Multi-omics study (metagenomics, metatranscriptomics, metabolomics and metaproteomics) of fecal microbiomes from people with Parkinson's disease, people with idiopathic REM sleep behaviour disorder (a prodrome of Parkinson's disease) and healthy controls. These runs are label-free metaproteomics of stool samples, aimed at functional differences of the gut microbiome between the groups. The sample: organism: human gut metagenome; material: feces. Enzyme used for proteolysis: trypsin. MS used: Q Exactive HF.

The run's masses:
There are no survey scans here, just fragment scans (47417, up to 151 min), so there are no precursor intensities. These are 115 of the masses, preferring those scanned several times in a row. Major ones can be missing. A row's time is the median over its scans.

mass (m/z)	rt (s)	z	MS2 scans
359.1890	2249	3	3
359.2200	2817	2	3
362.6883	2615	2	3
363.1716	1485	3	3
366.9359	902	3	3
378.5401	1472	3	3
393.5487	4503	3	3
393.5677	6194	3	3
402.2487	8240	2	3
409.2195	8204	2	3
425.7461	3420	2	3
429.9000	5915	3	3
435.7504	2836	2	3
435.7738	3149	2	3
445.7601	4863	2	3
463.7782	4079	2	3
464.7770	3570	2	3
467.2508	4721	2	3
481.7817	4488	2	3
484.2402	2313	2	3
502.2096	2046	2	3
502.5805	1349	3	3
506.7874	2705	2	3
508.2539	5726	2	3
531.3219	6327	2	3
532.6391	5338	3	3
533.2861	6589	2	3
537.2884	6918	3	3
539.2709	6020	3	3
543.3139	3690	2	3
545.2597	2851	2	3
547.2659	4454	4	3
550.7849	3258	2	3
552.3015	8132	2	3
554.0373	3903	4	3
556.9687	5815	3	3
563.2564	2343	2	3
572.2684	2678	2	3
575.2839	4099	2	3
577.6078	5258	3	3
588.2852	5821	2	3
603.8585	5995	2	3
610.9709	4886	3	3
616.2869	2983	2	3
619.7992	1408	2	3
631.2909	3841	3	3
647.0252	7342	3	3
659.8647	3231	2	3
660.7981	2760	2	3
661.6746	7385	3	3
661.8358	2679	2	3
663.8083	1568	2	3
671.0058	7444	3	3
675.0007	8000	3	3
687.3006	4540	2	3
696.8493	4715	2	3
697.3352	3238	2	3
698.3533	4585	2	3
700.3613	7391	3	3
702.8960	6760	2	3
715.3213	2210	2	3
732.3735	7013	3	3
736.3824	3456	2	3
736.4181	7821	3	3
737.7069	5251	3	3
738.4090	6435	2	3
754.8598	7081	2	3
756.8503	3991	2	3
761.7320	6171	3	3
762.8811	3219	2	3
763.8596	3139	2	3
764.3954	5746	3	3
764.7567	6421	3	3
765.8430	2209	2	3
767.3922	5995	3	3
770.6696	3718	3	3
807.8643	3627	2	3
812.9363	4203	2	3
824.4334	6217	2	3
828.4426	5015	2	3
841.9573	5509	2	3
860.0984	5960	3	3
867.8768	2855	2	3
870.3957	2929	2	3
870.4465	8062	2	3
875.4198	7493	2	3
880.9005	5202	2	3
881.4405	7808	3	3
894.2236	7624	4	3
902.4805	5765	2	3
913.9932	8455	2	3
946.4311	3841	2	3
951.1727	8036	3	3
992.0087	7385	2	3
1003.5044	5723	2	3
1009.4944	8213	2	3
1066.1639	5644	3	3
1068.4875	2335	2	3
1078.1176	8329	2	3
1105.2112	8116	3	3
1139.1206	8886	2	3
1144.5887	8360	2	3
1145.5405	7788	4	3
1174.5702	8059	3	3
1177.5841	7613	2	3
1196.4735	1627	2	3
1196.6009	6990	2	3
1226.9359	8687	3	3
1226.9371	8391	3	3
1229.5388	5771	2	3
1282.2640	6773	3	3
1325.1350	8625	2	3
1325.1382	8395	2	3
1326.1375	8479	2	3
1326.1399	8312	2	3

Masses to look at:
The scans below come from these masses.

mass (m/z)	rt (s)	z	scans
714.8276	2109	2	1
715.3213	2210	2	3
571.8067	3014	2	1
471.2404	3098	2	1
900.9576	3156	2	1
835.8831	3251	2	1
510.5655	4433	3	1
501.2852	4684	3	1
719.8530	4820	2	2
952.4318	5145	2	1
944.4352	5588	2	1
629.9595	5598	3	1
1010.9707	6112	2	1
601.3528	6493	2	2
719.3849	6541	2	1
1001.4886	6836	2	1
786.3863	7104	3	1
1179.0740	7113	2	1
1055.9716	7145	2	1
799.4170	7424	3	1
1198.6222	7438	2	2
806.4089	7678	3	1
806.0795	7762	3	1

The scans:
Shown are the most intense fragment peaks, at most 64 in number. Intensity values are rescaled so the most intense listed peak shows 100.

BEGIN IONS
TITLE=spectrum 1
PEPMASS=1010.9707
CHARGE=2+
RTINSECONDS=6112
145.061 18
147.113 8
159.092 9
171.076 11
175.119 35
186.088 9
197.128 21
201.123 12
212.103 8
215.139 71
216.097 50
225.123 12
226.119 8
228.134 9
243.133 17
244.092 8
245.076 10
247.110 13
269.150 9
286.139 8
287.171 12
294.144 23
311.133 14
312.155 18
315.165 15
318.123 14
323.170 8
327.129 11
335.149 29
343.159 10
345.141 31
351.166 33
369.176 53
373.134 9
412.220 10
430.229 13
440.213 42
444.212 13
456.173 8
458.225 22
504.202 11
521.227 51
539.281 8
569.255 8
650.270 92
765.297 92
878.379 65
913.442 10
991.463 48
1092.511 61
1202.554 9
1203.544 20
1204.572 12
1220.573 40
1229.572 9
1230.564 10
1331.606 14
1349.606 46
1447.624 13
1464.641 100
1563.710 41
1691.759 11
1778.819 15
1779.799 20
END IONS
Matched peaks:
y1	175.119
y2	335.149
y3	521.227
y4	650.270
y5	765.297
y6	878.379
y7	991.463
y8	1092.511
y9	1220.573
y10	1349.606
y11	1464.641
y12	1563.710
y14	1691.759
b2	243.133
b5	458.225
y2-NH3	318.123
y3-NH3	504.202
y9-H2O	1202.554
y9-NH3	1203.544
y10-H2O	1331.606
y11-NH3	1447.624
b2-H2O	225.123
b3-H2O	312.155
b4-H2O	369.176
b5-H2O	440.213
b6-H2O	539.281
a2	215.139
a5	430.229
internal-SG	145.061
internal-IS	201.123
internal-SGA	216.097
internal-GAV	228.134
internal-DE	245.076
internal-AVD	286.139
internal-SGAV	315.165
internal-GAVD	343.159
internal-DEQ	373.134
W immonium	159.092
Peptide: EISGAVDEQTLIDEWC[Carbamidomethyl]R
Confidence: 99%

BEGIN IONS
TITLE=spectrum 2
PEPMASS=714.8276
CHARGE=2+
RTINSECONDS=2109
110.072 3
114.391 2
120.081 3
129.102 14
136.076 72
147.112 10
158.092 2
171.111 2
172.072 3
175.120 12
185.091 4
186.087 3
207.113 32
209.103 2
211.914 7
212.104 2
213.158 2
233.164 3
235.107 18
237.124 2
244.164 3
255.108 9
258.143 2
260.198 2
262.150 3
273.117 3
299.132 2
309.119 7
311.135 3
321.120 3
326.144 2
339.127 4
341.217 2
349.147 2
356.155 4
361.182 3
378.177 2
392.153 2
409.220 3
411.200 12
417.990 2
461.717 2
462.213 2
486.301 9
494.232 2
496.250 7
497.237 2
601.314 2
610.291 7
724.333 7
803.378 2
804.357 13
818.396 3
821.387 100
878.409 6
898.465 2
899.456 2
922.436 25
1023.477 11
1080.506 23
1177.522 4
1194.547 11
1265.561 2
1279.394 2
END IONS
Matched peaks:
y1	175.120
y2	262.150
y3	409.220
y4	496.250
y5	610.291
y6	724.333
y7	821.387
y7^2+	411.200
y8	922.436
y8^2+	461.717
y9	1023.477
y10	1080.506
y11	1194.547
b2	235.107
b3	349.147
y1-NH3	158.092
y7-H2O	803.378
y7-NH3	804.357
y11-NH3	1177.522
a2	207.113
internal-NG	172.072
internal-AN	186.087
internal-PN	212.104
internal-NGT-H2O	255.108
internal-NGT	273.117
internal-PNN	326.144
F immonium	120.081
Y immonium	136.076
Peptide: YANGTTPNNSFSR
Confidence: 99%

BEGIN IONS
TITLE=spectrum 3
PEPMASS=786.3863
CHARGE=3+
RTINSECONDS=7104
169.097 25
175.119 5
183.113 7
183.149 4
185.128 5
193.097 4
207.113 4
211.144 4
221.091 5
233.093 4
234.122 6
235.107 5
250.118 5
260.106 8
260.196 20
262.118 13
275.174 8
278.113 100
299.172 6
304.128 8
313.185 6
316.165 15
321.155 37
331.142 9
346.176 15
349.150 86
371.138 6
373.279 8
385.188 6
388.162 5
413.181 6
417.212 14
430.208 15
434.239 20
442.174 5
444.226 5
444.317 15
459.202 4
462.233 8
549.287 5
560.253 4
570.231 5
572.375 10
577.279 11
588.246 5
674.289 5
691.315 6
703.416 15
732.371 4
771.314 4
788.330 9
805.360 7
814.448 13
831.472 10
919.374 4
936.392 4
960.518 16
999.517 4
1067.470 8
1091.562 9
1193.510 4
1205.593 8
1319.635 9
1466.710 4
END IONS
Matched peaks:
y2	260.196
y3	373.279
y4	444.317
y5	572.375
y6	703.416
y7	831.472
y8	960.518
y9	1091.562
y10	1205.593
y11	1319.635
y12	1466.710
b3	278.113
b4	349.150
b5	462.233
y7-NH3	814.448
b4-H2O	331.142
b5-H2O	444.226
a3	250.118
a4	321.155
a5	434.239
internal-PA	169.097
internal-IP-CO	183.149
internal-AI	185.128
internal-GY-CO	193.097
internal-YA-CO	207.113
internal-IP	211.144
internal-GY	221.091
internal-FN-CO	234.122
internal-YA	235.107
internal-QM	260.106
internal-FN	262.118
internal-QAI	313.185
internal-PAF	316.165
internal-QMQ	388.162
internal-PAFN	430.208
internal-QMQA	459.202
internal-PAFNF	577.279
internal-PAFNFN	691.315
Peptide: GGYAIPAFNFNNMEQMQAIIK
Confidence: 99%

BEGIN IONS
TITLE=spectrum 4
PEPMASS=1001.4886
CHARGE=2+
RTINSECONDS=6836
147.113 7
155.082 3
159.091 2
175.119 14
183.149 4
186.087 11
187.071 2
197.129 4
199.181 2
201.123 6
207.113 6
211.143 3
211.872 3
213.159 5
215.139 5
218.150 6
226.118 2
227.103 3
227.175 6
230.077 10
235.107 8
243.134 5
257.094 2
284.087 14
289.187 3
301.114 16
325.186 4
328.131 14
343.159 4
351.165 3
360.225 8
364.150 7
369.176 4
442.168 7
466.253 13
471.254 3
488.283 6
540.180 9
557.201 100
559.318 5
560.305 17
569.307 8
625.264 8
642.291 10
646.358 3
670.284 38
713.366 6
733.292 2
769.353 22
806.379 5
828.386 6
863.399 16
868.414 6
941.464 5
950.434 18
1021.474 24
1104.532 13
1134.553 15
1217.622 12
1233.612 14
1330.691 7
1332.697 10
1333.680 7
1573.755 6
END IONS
Matched peaks:
y1	147.113
y2	218.150
y3	289.187
y4	360.225
y5	488.283
y6	559.318
y7	646.358
y8	806.379
y9	863.399
y10	950.434
y11	1021.474
y12	1134.553
y13	1233.612
y14	1332.697
b2	257.094
b3	328.131
b4	442.168
b5	557.201
b6	670.284
b7	769.353
b8	868.414
y2-NH3	201.123
y5-NH3	471.254
b5-NH3	540.180
a6	642.291
internal-AN	186.087
internal-IV	213.159
internal-ND	230.077
internal-AND	301.114
internal-NDI	343.159
Peptide: C[Pyro-carbamidomethyl]IANDIVVIASGC[Carbamidomethyl]SAQAAAK
Confidence: 75%

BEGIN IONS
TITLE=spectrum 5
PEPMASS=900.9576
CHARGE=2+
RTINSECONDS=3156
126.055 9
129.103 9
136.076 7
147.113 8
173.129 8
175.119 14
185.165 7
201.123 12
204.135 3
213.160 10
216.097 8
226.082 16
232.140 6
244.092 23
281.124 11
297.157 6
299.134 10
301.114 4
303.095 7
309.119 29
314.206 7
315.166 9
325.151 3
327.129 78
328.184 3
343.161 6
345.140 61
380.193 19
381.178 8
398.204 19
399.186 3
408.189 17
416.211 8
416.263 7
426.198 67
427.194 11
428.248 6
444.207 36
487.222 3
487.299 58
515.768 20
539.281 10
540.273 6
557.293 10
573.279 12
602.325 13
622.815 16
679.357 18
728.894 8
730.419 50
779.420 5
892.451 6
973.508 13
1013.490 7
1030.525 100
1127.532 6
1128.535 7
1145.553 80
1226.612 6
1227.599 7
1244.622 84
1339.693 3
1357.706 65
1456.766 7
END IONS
Matched peaks:
y1	175.119
y2	232.140
y4	416.263
y5	487.299
y6	602.325
y7	730.419
y10	973.508
y11	1030.525
y11^2+	515.768
y12	1145.553
y12^2+	573.279
y13	1244.622
y13^2+	622.815
y14	1357.706
y14^2+	679.357
y15	1456.766
y15^2+	728.894
y16^2+	779.420
b2	244.092
b3	345.140
b4	444.207
b5	557.293
y12-NH3	1128.535
y13-H2O	1226.612
y13-NH3	1227.599
y14-H2O	1339.693
b2-H2O	226.082
b3-H2O	327.129
b4-H2O	426.198
b5-H2O	539.281
a2	216.097
a4	416.211
p-NH3^2+	892.451
internal-TV-CO	173.129
internal-VI-CO	185.165
internal-TV	201.123
internal-VI	213.160
internal-NTV-H2O	297.157
internal-DGAG	301.114
internal-TVI	314.206
internal-NTV	315.166
internal-IVD	328.184
internal-VDGA	343.161
internal-NTVI	428.248
Peptide: ENTVIVDGAGDKDAIAGR
Confidence: 99%

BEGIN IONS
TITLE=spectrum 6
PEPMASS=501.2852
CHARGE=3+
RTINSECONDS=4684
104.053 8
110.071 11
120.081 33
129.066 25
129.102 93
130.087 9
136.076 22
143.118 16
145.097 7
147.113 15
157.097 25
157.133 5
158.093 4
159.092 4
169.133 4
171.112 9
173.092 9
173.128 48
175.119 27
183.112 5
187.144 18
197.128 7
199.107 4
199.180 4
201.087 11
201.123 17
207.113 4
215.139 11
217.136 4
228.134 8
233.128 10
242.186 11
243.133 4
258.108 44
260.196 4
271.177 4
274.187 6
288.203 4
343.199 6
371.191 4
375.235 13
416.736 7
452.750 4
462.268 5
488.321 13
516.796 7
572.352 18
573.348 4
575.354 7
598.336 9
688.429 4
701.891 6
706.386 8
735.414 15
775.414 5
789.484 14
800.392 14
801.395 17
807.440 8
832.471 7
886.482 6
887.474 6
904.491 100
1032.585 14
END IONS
Matched peaks:
y1	175.119
y2	288.203
y3	375.235
y4	488.321
y6	706.386
y7	807.440
y8	904.491
y8^2+	452.750
y9	1032.585
y9^2+	516.796
y13^2+	701.891
b2	157.097
b3	228.134
y1-NH3	158.093
y2-NH3	271.177
y8-H2O	886.482
a2	129.102
internal-GA	129.066
internal-PT-CO	171.112
internal-AE-CO	173.092
internal-LS-CO	173.128
internal-LS-H2O	183.112
internal-PT	199.107
internal-AE	201.087
internal-LS	201.123
internal-EI-CO	215.139
internal-IK	242.186
internal-EI	243.133
internal-GAE	258.108
internal-GAEI	371.191
M immonium	104.053
Peptide: VGAEIKPTSMLSLR
Confidence: 99%

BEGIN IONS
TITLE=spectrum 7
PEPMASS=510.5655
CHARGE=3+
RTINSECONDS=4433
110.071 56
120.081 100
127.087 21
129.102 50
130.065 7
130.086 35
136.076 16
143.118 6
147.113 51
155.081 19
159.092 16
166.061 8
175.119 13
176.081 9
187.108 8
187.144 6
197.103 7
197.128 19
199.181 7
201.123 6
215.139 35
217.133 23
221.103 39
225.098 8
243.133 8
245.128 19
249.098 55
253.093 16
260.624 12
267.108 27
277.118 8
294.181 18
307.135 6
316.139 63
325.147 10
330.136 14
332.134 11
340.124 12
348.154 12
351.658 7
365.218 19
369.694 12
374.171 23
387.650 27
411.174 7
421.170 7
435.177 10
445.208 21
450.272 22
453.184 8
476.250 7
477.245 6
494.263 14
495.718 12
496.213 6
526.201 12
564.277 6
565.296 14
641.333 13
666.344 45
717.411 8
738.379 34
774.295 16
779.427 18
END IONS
Matched peaks:
y1	147.113
y2	294.181
y3	365.218
y4	494.263
y5	641.333
y6	738.379
y6^2+	369.694
b2	267.108
b3	453.184
y1-H2O	129.102
y1-NH3	130.086
y4-H2O	476.250
b2-H2O	249.098
b3-H2O	435.177
b5-H2O^2+	330.136
b6-H2O	774.295
b6-H2O^2+	387.650
internal-SH-CO	197.103
internal-PF-CO	217.133
internal-SH	225.098
internal-PF	245.128
internal-HD	253.093
internal-FE	277.118
internal-SHD	340.124
internal-FEA	348.154
internal-PFE	374.171
internal-HWS	411.174
internal-PFEA	445.208
internal-WSHD	526.201
H immonium	110.071
F immonium	120.081
W immonium	159.092
Peptide: EHWSHDPFEAFK
Confidence: 99%

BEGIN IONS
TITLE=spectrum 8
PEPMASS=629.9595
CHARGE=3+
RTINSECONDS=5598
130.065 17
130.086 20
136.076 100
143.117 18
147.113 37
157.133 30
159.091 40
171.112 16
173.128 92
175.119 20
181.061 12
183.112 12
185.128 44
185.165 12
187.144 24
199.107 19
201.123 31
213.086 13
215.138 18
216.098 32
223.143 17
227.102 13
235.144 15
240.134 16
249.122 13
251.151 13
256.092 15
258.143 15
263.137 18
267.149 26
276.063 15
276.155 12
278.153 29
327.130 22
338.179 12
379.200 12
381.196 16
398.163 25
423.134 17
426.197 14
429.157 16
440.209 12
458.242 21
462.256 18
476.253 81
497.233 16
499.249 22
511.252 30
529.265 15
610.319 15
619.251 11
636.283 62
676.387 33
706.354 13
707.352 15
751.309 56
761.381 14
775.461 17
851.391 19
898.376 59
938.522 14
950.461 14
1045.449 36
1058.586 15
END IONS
Matched peaks:
y1	147.113
y2	278.153
y3	379.200
y4	476.253
y5	636.283
y6	751.309
y7	898.376
y8	1045.449
b2	185.128
b6	529.265
y1-NH3	130.086
y4-H2O	458.242
y5-NH3	619.251
b6-H2O	511.252
b7-H2O	610.319
a2	157.133
internal-GTV-H2O	240.134
internal-GTV	258.143
internal-FDC[Carbamidomethyl]	423.134
Peptide: IAADGTVSQFFDC[Carbamidomethyl]PTMK
Confidence: 99%

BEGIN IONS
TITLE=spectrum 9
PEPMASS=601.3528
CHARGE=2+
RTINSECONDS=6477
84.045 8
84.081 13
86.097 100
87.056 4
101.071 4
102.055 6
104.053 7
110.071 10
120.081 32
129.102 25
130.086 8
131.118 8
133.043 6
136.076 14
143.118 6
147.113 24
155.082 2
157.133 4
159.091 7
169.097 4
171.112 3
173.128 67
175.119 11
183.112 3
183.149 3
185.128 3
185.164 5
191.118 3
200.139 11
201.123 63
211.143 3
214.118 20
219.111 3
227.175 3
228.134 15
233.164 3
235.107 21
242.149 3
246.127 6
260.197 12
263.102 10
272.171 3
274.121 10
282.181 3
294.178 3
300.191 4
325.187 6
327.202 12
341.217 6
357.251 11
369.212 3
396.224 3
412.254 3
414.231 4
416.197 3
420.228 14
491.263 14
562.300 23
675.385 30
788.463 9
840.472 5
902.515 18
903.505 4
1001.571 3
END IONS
Matched peaks:
y1	147.113
y2	260.197
y3	420.228
y4	491.263
y5	562.300
y6	675.385
y7	788.463
y8	902.515
y9	1001.571
b2	201.123
b3	300.191
b4	414.231
y1-H2O	129.102
y1-NH3	130.086
b2-H2O	183.112
b3-H2O	282.181
b4-H2O	396.224
a2	173.128
internal-IA-CO	157.133
internal-IA	185.128
internal-NI-CO	200.139
internal-VN	214.118
internal-II	227.175
internal-NI	228.134
internal-C[Carbamidomethyl]I-CO	246.127
internal-C[Carbamidomethyl]I	274.121
internal-LVN	327.202
internal-NII	341.217
internal-NIIA	412.254
internal-IAAC[Carbamidomethyl]	416.197
K-NH3 immonium	84.081
L/I immonium	86.097
N immonium	87.056
C(cam) immonium	133.043
Peptide: SLVNIIAAC[Carbamidomethyl]IK
Confidence: 99%

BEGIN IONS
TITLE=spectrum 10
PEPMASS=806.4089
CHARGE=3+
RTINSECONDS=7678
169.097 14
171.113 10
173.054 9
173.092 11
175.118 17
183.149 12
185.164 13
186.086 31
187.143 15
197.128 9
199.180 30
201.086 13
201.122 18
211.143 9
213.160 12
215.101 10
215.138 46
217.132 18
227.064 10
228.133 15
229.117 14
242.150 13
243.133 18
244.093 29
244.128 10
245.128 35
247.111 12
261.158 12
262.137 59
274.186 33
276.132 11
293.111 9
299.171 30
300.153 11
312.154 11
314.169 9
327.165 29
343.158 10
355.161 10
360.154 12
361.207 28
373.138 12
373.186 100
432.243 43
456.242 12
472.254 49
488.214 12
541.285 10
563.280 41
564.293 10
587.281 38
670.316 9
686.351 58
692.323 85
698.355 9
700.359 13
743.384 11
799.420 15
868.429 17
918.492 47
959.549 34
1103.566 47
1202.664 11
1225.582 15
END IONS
Matched peaks:
y2	262.137
y3	361.207
y4	432.243
y5	563.280
y6	692.323
y8	918.492
y10	1103.566
y11	1202.664
b2	215.101
b3	312.154
b5	587.281
b6	686.351
b7	799.420
y2-H2O	244.128
internal-GQL	299.171
internal-DPF	360.154
internal-PFQ	373.186
internal-QVLD	456.242
internal-PFQV	472.254
internal-DPFQ	488.214
internal-PFQVLD	700.359
Peptide: VDPFQVLDQN[Deamidated]GVGQLIEMAVDK via the M+1 peak
Confidence: 85%

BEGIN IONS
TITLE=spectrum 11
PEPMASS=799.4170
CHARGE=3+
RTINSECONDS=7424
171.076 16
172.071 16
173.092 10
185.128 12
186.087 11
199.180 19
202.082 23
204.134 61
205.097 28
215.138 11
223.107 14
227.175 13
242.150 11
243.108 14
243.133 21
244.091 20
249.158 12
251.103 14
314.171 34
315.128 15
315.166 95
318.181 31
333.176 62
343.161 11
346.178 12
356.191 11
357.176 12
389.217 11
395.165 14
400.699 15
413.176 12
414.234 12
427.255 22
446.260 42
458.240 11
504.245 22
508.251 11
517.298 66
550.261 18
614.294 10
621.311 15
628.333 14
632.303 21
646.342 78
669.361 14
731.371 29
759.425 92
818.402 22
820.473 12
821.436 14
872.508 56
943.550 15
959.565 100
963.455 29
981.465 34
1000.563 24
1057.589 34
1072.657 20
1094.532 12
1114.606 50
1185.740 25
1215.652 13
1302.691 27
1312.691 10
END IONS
Matched peaks:
y2	204.134
y3	333.176
y4	446.260
y5	517.298
y6	646.342
y7	759.425
y8	872.508
y9	943.550
y10	1000.563
y11	1057.589
y12	1114.606
y13	1215.652
y14	1302.691
b2	205.097
b3	318.181
b4	389.217
b5	504.245
b6	632.303
b7	731.371
b8	818.402
b9	981.465
y3-H2O	315.166
y6-H2O	628.333
b6-H2O	614.294
b9-H2O	963.455
internal-GGG	172.071
internal-LA	185.128
internal-GGA	186.087
internal-LL-CO	199.180
internal-LE-CO	215.138
internal-SY-CO	223.107
internal-LL	227.175
internal-GLA	242.150
internal-GGGA	243.108
internal-LE	243.133
internal-DQ	244.091
internal-SY	251.103
internal-LEA	314.171
internal-ADQ	315.128
internal-DQV	343.161
internal-GLAD	357.176
internal-ALLE	427.255
Peptide: FGLADQVSYISTGGGALLEAIEGK
Confidence: 99%

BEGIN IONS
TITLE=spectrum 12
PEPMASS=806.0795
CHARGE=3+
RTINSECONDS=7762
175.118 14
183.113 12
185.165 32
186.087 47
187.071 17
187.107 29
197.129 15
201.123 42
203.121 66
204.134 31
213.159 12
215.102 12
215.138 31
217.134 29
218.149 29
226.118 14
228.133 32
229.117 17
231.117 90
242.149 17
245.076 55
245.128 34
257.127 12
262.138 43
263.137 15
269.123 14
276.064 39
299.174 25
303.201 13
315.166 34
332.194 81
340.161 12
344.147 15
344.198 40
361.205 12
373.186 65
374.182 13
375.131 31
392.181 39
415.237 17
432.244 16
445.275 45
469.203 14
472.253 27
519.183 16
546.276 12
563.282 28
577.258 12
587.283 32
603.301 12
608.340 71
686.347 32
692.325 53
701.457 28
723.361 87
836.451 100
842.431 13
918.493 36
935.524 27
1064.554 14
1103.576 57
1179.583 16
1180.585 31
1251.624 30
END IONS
Matched peaks:
y2	262.138
y3	361.205
y4	432.244
y5	563.282
y6	692.325
y8	918.493
y10	1103.576
b2	215.102
b5	587.283
b6	686.347
a2	187.107
Peptide: VDPFQVLDQNGVGQLIEMAVDK via the M+1 peak
Confidence: 90%

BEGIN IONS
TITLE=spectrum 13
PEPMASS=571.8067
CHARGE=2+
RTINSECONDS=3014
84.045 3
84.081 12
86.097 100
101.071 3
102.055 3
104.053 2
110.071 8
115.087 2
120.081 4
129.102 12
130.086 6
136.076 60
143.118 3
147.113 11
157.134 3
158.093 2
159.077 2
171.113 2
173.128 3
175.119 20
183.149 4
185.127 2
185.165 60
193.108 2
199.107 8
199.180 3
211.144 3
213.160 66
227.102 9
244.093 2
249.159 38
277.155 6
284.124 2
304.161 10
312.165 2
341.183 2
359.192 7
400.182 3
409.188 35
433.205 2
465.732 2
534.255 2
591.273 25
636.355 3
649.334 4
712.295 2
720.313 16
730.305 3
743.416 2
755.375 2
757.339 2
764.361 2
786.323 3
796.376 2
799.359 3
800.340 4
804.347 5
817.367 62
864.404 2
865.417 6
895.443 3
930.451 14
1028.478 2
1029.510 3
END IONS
Matched peaks:
y1	175.119
y2	304.161
y3	433.205
y4	534.255
y5	591.273
y6	720.313
y7	817.367
y7^2+	409.188
y8	930.451
y8^2+	465.732
b2	213.160
y1-NH3	158.093
y7-H2O	799.359
y7-NH3	800.340
y7-H2O^2+	400.182
a2	185.165
internal-GT	159.077
internal-LP-CO	183.149
internal-PE-CO	199.107
internal-LP	211.144
internal-PE	227.102
internal-PEG	284.124
E-H2O immonium	84.045
L/I immonium	86.097
E immonium	102.055
Peptide: IVLPEGTEER
Confidence: 99%

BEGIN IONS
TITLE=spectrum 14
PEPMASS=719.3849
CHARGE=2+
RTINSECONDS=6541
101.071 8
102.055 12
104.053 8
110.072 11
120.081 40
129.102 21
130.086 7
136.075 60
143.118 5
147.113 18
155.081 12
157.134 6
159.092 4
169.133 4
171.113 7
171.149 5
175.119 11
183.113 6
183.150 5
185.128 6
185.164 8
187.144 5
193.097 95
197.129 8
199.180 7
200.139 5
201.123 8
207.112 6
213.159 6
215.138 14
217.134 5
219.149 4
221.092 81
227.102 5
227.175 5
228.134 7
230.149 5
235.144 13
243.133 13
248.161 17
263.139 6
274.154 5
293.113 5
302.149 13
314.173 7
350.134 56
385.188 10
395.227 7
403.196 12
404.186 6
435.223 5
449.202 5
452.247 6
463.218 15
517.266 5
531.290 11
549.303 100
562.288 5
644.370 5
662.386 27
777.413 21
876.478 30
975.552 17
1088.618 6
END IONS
Matched peaks:
y1	147.113
y2	248.161
y3	395.227
y4	452.247
y5	549.303
y6	662.386
y7	777.413
y8	876.478
y9	975.552
b2	221.092
b3	350.134
b4	463.218
b5	562.288
y1-H2O	129.102
y1-NH3	130.086
y2-H2O	230.149
y4-NH3	435.223
y5-H2O	531.290
y6-H2O	644.370
a2	193.097
internal-PG	155.081
internal-LV-CO	185.164
internal-LV	213.159
internal-EL-CO	215.138
internal-EL	243.133
internal-YE	293.113
internal-PGF	302.149
internal-VVD	314.173
internal-PGFT	403.196
E immonium	102.055
F immonium	120.081
Y immonium	136.075
Peptide: GYELVVDLPGFTK
Confidence: 99%

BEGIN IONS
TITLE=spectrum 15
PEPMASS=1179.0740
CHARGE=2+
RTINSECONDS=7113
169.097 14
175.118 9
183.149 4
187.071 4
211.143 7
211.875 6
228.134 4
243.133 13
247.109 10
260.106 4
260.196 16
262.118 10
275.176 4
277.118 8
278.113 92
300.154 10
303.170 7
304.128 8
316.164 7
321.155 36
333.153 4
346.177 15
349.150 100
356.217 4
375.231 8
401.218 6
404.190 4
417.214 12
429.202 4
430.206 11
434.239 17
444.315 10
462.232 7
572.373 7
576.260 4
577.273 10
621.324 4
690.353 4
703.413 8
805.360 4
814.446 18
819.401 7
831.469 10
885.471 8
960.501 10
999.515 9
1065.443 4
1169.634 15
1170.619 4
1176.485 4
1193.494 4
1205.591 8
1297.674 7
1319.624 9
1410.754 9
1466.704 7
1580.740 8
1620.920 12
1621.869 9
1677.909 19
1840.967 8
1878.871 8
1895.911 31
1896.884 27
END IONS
The same neutral mass as scan 3, at another charge and at about the same time. Shared peaks include scan 3's y4, y5, y6, y7, y8, y10, y11 and y12.
Matched peaks:
y2	260.196
y4	444.315
y5	572.373
y6	703.413
y7	831.469
y8	960.501
y10	1205.591
y11	1319.624
y12	1466.704
y13	1580.740
y16	1895.911
b3	278.113
b4	349.150
b5	462.232
y7-NH3	814.446
y16-NH3	1878.871
b3-H2O	260.106
a4	321.155
a5	434.239
internal-PA	169.097
internal-IP-CO	183.149
internal-IP	211.143
internal-FN	262.118
internal-PAF	316.164
internal-AFN	333.153
internal-PAFN	430.206
internal-PAFNF	577.273
Peptide: GGYAIPAFNFNNMEQMQAIIK
Confidence: 99%

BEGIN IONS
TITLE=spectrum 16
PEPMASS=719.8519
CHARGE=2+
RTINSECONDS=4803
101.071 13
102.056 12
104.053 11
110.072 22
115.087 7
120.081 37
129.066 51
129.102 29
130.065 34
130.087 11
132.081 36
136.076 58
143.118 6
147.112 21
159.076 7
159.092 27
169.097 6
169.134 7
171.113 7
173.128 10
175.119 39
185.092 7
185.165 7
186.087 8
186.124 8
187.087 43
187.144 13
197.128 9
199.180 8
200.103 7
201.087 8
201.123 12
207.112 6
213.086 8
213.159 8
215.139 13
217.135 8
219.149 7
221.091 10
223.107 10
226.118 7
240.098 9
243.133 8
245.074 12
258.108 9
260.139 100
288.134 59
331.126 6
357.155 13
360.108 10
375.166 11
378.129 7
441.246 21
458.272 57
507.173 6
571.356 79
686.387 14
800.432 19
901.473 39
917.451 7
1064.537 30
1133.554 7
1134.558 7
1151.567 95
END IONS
Matched peaks:
y1	175.119
y4	458.272
y5	571.356
y6	686.387
y7	800.432
y8	901.473
y9	1064.537
y10	1151.567
b2	288.134
b3	375.166
y4-NH3	441.246
y10-H2O	1133.554
b3-H2O	357.155
a2	260.139
internal-PS	185.092
internal-TND	331.126
Y immonium	136.076
W immonium	159.092
y10-H2O isotope	1134.558
Peptide: TWSYTNDLPSVR
Confidence: 99%

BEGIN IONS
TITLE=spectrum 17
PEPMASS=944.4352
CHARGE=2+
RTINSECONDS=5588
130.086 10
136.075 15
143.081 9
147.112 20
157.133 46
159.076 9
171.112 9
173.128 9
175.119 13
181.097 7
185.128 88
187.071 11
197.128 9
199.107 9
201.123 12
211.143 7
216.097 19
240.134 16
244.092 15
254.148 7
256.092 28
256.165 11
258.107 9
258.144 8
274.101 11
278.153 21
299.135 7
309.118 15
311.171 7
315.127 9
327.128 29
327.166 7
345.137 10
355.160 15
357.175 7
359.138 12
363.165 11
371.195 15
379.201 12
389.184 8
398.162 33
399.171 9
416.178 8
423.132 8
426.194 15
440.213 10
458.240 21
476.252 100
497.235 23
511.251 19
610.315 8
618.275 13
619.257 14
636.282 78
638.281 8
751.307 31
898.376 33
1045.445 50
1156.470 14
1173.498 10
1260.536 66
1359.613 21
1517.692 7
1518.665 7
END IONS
The same neutral mass as scan 8, at another charge and at about the same time. Recurring here: that scan's y1, y2, y3, y4, y5, y6, y7 and y8.
Matched peaks:
y1	147.112
y2	278.153
y3	379.201
y4	476.252
y5	636.282
y6	751.307
y7	898.376
y8	1045.445
y9	1173.498
y10	1260.536
y11	1359.613
b2	185.128
b3	256.165
b4	371.195
y1-NH3	130.086
y4-H2O	458.240
y5-H2O	618.275
y5-NH3	619.257
y9-NH3	1156.470
b6-H2O	511.251
b7-H2O	610.315
a2	157.133
internal-AA	143.081
internal-GT	159.076
internal-PT-CO	171.112
internal-TV-CO	173.128
internal-PT-H2O	181.097
internal-AD	187.071
internal-PT	199.107
internal-TV	201.123
internal-SQ	216.097
internal-GTV-H2O	240.134
internal-ADG	244.092
internal-DGT-H2O	256.092
internal-AAD	258.107
internal-GTV	258.144
internal-DGT	274.101
internal-AADG	315.127
internal-ADGT	345.137
internal-C[Carbamidomethyl]PT	359.138
internal-SQF	363.165
internal-FDC[Carbamidomethyl]	423.132
Peptide: IAADGTVSQFFDC[Carbamidomethyl]PTMK
Confidence: 99%

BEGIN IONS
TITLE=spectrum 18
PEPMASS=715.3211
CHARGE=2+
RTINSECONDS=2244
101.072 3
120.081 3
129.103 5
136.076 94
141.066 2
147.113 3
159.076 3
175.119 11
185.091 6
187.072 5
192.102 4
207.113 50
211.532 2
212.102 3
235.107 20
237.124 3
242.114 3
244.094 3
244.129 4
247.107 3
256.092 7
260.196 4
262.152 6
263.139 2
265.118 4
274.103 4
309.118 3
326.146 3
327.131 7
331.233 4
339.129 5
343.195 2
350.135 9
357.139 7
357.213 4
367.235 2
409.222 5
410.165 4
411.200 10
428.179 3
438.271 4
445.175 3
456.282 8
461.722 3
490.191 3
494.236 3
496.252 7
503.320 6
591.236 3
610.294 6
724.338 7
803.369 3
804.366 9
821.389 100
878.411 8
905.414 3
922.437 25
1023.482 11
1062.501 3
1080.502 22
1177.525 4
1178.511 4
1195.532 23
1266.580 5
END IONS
Compared with scan 2, the neutral mass is about 0.99 Da heavier. The peaks in common include scan 2's y5, y6, y7, y7^2+, y8, y8^2+, y9 and y10. Moved by the same mass: scan 2's b3 to 350.135, y11 to 1195.532.
Matched peaks:
y1	175.119
y2	262.152
y3	409.222
y4	496.252
y5	610.294
y6	724.338
y7	821.389
y7^2+	411.200
y8	922.437
y8^2+	461.722
y9	1023.482
y10	1080.502
y11	1195.532
y12	1266.580
b2	235.107
b3	350.135
y7-NH3	804.366
y8-NH3	905.414
y10-H2O	1062.501
y11-H2O	1177.525
y11-NH3	1178.511
b5-H2O	490.191
b6-H2O	591.236
a2	207.113
internal-GT-H2O	141.066
internal-GT	159.076
internal-AN[Deamidated]	187.072
internal-PN	212.102
internal-AN[Deamidated]G	244.094
internal-N[Deamidated]GT-H2O	256.092
internal-N[Deamidated]GT	274.103
internal-PNN	326.146
F immonium	120.081
Y immonium	136.076
Peptide: YAN[Deamidated]GTTPNNSFSR
Confidence: 99%

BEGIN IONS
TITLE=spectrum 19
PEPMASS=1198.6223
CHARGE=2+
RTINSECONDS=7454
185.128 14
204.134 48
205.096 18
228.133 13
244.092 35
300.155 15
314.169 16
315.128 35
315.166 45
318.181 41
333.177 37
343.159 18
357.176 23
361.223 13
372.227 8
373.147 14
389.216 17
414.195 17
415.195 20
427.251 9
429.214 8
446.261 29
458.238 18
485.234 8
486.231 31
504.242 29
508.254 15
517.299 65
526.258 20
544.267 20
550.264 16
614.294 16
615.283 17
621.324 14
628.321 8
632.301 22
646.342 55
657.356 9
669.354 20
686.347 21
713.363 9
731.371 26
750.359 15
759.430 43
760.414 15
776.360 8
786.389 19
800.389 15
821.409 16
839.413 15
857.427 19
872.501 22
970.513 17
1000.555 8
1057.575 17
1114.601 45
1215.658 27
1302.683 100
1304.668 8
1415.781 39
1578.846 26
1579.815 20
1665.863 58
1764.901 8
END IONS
The same neutral mass as scan 11, in a different charge state and at about the same time. The peaks in common include scan 11's y6, y7, y8, y10, y11, y12, y13 and y14.
Matched peaks:
y2	204.134
y3	333.177
y4	446.261
y5	517.299
y6	646.342
y7	759.430
y8	872.501
y10	1000.555
y11	1057.575
y12	1114.601
y13	1215.658
y14	1302.683
y15	1415.781
y16	1578.846
y17	1665.863
b2	205.096
b3	318.181
b4	389.216
b5	504.242
b6	632.301
b7	731.371
y3-H2O	315.166
y6-H2O	628.321
b5-H2O	486.231
b6-H2O	614.294
b6-NH3	615.283
b7-H2O	713.363
b8-H2O	800.389
a4	361.223
internal-LA	185.128
internal-QV	228.133
internal-DQ	244.092
internal-LAD	300.155
internal-LEA	314.169
internal-ADQ	315.128
internal-DQV	343.159
internal-GLAD	357.176
internal-ADQV	414.195
internal-ALLE	427.251
Peptide: FGLADQVSYISTGGGALLEAIEGK
Confidence: 99%

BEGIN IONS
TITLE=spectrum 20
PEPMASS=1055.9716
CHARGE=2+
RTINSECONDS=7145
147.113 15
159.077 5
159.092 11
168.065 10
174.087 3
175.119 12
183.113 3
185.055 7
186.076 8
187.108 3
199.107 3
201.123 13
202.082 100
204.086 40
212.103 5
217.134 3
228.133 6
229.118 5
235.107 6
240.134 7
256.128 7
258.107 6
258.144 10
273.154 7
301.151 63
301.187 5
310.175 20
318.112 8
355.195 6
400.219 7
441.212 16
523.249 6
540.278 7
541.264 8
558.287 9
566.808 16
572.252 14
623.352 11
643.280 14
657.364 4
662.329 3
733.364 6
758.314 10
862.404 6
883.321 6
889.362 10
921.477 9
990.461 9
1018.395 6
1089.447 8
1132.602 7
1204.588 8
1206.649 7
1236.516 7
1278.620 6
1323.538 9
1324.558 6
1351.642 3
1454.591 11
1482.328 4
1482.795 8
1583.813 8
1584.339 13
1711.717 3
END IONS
Matched peaks:
y1	147.113
y2	310.175
y3	441.212
y4	572.252
y6	758.314
y7	889.362
y8	1018.395
y9	1089.447
y10	1236.516
y11	1323.538
y12	1454.591
y15	1711.717
b2	202.082
b3	301.151
b4	400.219
b6	558.287
b7	657.364
b2-NH3	185.055
b6-H2O	540.278
b6-NH3	541.264
a2	174.087
a3	273.154
internal-TG	159.077
internal-VT-H2O	183.113
internal-VT	201.123
internal-SF	235.107
internal-VTG-H2O	240.134
internal-VTG	258.144
internal-MDA	318.112
Peptide: SNVVTGVMSFAEMDAMMYK
Confidence: 99%

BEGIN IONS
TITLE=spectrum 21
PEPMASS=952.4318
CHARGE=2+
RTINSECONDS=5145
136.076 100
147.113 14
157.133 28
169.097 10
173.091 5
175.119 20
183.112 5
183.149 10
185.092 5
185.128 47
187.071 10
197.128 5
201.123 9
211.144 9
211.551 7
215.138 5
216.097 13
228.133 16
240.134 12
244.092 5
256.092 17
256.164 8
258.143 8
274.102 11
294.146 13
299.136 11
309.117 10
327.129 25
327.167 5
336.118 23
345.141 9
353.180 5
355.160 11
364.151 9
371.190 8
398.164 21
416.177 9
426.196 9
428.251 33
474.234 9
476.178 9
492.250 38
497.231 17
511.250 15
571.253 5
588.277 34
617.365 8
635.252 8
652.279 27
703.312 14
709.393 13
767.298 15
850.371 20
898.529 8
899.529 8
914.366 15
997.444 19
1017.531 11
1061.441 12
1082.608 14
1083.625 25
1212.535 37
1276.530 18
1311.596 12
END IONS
Relative to scan 8, this peptide measures about 15.99 Da heavier. The peaks in common include that scan's b2 and y1. Moved by the same mass: scan 8's y2 to 294.146, y4 to 492.250, y5 to 652.279, y6 to 767.298, y7 to 914.366.
Matched peaks:
y1	147.113
y2	294.146
y4	492.250
y5	652.279
y6	767.298
y7	914.366
y8	1061.441
y10	1276.530
b2	185.128
b3	256.164
b4	371.190
y4-CH4SO	428.251
y4-H2O	474.234
y5-CH4SO	588.277
y5-NH3	635.252
y7-CH4SO	850.371
y8-CH4SO	997.444
y10-CH4SO	1212.535
y11-CH4SO	1311.596
b4-H2O	353.180
b6-H2O	511.250
a2	157.133
internal-GTV-H2O	240.134
internal-ADG	244.092
internal-DGT-H2O	256.092
internal-GTV	258.143
internal-DGT	274.102
internal-ADGT	345.141
Peptide: IAADGTVSQFFDC[Carbamidomethyl]PTM[Oxidation]K
Confidence: 99%

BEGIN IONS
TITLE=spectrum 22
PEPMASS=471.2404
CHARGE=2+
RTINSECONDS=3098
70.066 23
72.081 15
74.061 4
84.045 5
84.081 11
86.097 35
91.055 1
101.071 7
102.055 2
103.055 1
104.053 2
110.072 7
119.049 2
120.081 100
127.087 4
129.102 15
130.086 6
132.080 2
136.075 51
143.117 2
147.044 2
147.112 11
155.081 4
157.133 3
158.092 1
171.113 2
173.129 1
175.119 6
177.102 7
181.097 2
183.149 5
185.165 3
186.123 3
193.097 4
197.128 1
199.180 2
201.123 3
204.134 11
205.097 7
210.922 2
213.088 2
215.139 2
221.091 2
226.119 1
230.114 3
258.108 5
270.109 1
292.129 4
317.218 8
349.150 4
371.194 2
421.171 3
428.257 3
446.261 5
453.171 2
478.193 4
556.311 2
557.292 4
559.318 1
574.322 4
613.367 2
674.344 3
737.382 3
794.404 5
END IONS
Matched peaks:
y1	147.112
y2	204.134
y3	317.218
y4	446.261
y5	574.322
y6	737.382
y7	794.404
b2	205.097
y1-H2O	129.102
y1-NH3	130.086
y2-H2O	186.123
y5-H2O	556.311
y5-NH3	557.292
a2	177.102
internal-LG-CO	143.117
internal-LG	171.113
internal-GY-CO	193.097
internal-GY	221.091
internal-QE-CO	230.114
internal-QE	258.108
internal-YQ	292.129
internal-GYQ	349.150
internal-QEL	371.194
internal-YQE	421.171
internal-GYQE	478.193
E-H2O immonium	84.045
K-NH3 immonium	84.081
L/I immonium	86.097
Q immonium	101.071
E immonium	102.055
F immonium	120.081
Y immonium	136.075
Peptide: FGYQELGK
Confidence: 99%

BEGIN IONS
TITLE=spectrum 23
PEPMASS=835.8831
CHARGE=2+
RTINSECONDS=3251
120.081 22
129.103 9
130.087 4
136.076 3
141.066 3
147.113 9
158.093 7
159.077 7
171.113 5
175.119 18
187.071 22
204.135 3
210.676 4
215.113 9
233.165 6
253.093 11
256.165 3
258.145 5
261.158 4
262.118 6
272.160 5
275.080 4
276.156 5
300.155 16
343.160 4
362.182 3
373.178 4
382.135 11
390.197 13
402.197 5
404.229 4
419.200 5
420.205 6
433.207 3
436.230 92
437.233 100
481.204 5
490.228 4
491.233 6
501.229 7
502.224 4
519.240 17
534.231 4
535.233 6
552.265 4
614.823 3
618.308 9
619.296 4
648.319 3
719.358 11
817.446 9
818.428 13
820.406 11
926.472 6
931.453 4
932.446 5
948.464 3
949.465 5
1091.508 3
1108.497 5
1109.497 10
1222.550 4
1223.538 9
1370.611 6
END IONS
Matched peaks:
y1	147.113
y2	276.156
y3	390.197
y4	519.240
y5	618.308
y6	719.358
y7	820.406
y8	948.464
y9	1108.497
b2	187.071
b3	300.155
y1-H2O	129.103
y1-NH3	130.087
y2-H2O	258.145
y4-H2O	501.229
y7-NH3^2+	402.197
a2	159.077
a3	272.160
internal-VEN	343.160
internal-IFNC[Carbamidomethyl]	535.233
F immonium	120.081
y8 isotope	949.465
y9 isotope	1109.497
Peptide: GEIFNC[Carbamidomethyl]QTTVENEK via the M+2 peak
Confidence: 99%

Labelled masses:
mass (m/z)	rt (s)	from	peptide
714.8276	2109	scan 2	YANGTTPNNSFSR
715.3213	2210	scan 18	YAN[Deamidated]GTTPNNSFSR
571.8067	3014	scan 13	IVLPEGTEER
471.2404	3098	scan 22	FGYQELGK
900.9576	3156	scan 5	ENTVIVDGAGDKDAIAGR
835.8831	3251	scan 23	GEIFNC[Carbamidomethyl]QTTVENEK via the M+2 peak
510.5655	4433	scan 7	EHWSHDPFEAFK
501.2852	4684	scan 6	VGAEIKPTSMLSLR
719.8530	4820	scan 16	TWSYTNDLPSVR
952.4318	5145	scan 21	IAADGTVSQFFDC[Carbamidomethyl]PTM[Oxidation]K
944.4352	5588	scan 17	IAADGTVSQFFDC[Carbamidomethyl]PTMK
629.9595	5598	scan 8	IAADGTVSQFFDC[Carbamidomethyl]PTMK
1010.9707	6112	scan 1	EISGAVDEQTLIDEWC[Carbamidomethyl]R
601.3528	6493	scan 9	SLVNIIAAC[Carbamidomethyl]IK
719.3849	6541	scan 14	GYELVVDLPGFTK
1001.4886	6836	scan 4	C[Pyro-carbamidomethyl]IANDIVVIASGC[Carbamidomethyl]SAQAAAK (uncertain)
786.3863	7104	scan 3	GGYAIPAFNFNNMEQMQAIIK
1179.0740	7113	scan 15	GGYAIPAFNFNNMEQMQAIIK
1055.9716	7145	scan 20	SNVVTGVMSFAEMDAMMYK
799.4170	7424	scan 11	FGLADQVSYISTGGGALLEAIEGK
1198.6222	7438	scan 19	FGLADQVSYISTGGGALLEAIEGK
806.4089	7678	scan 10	VDPFQVLDQN[Deamidated]GVGQLIEMAVDK via the M+1 peak
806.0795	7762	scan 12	VDPFQVLDQNGVGQLIEMAVDK via the M+1 peak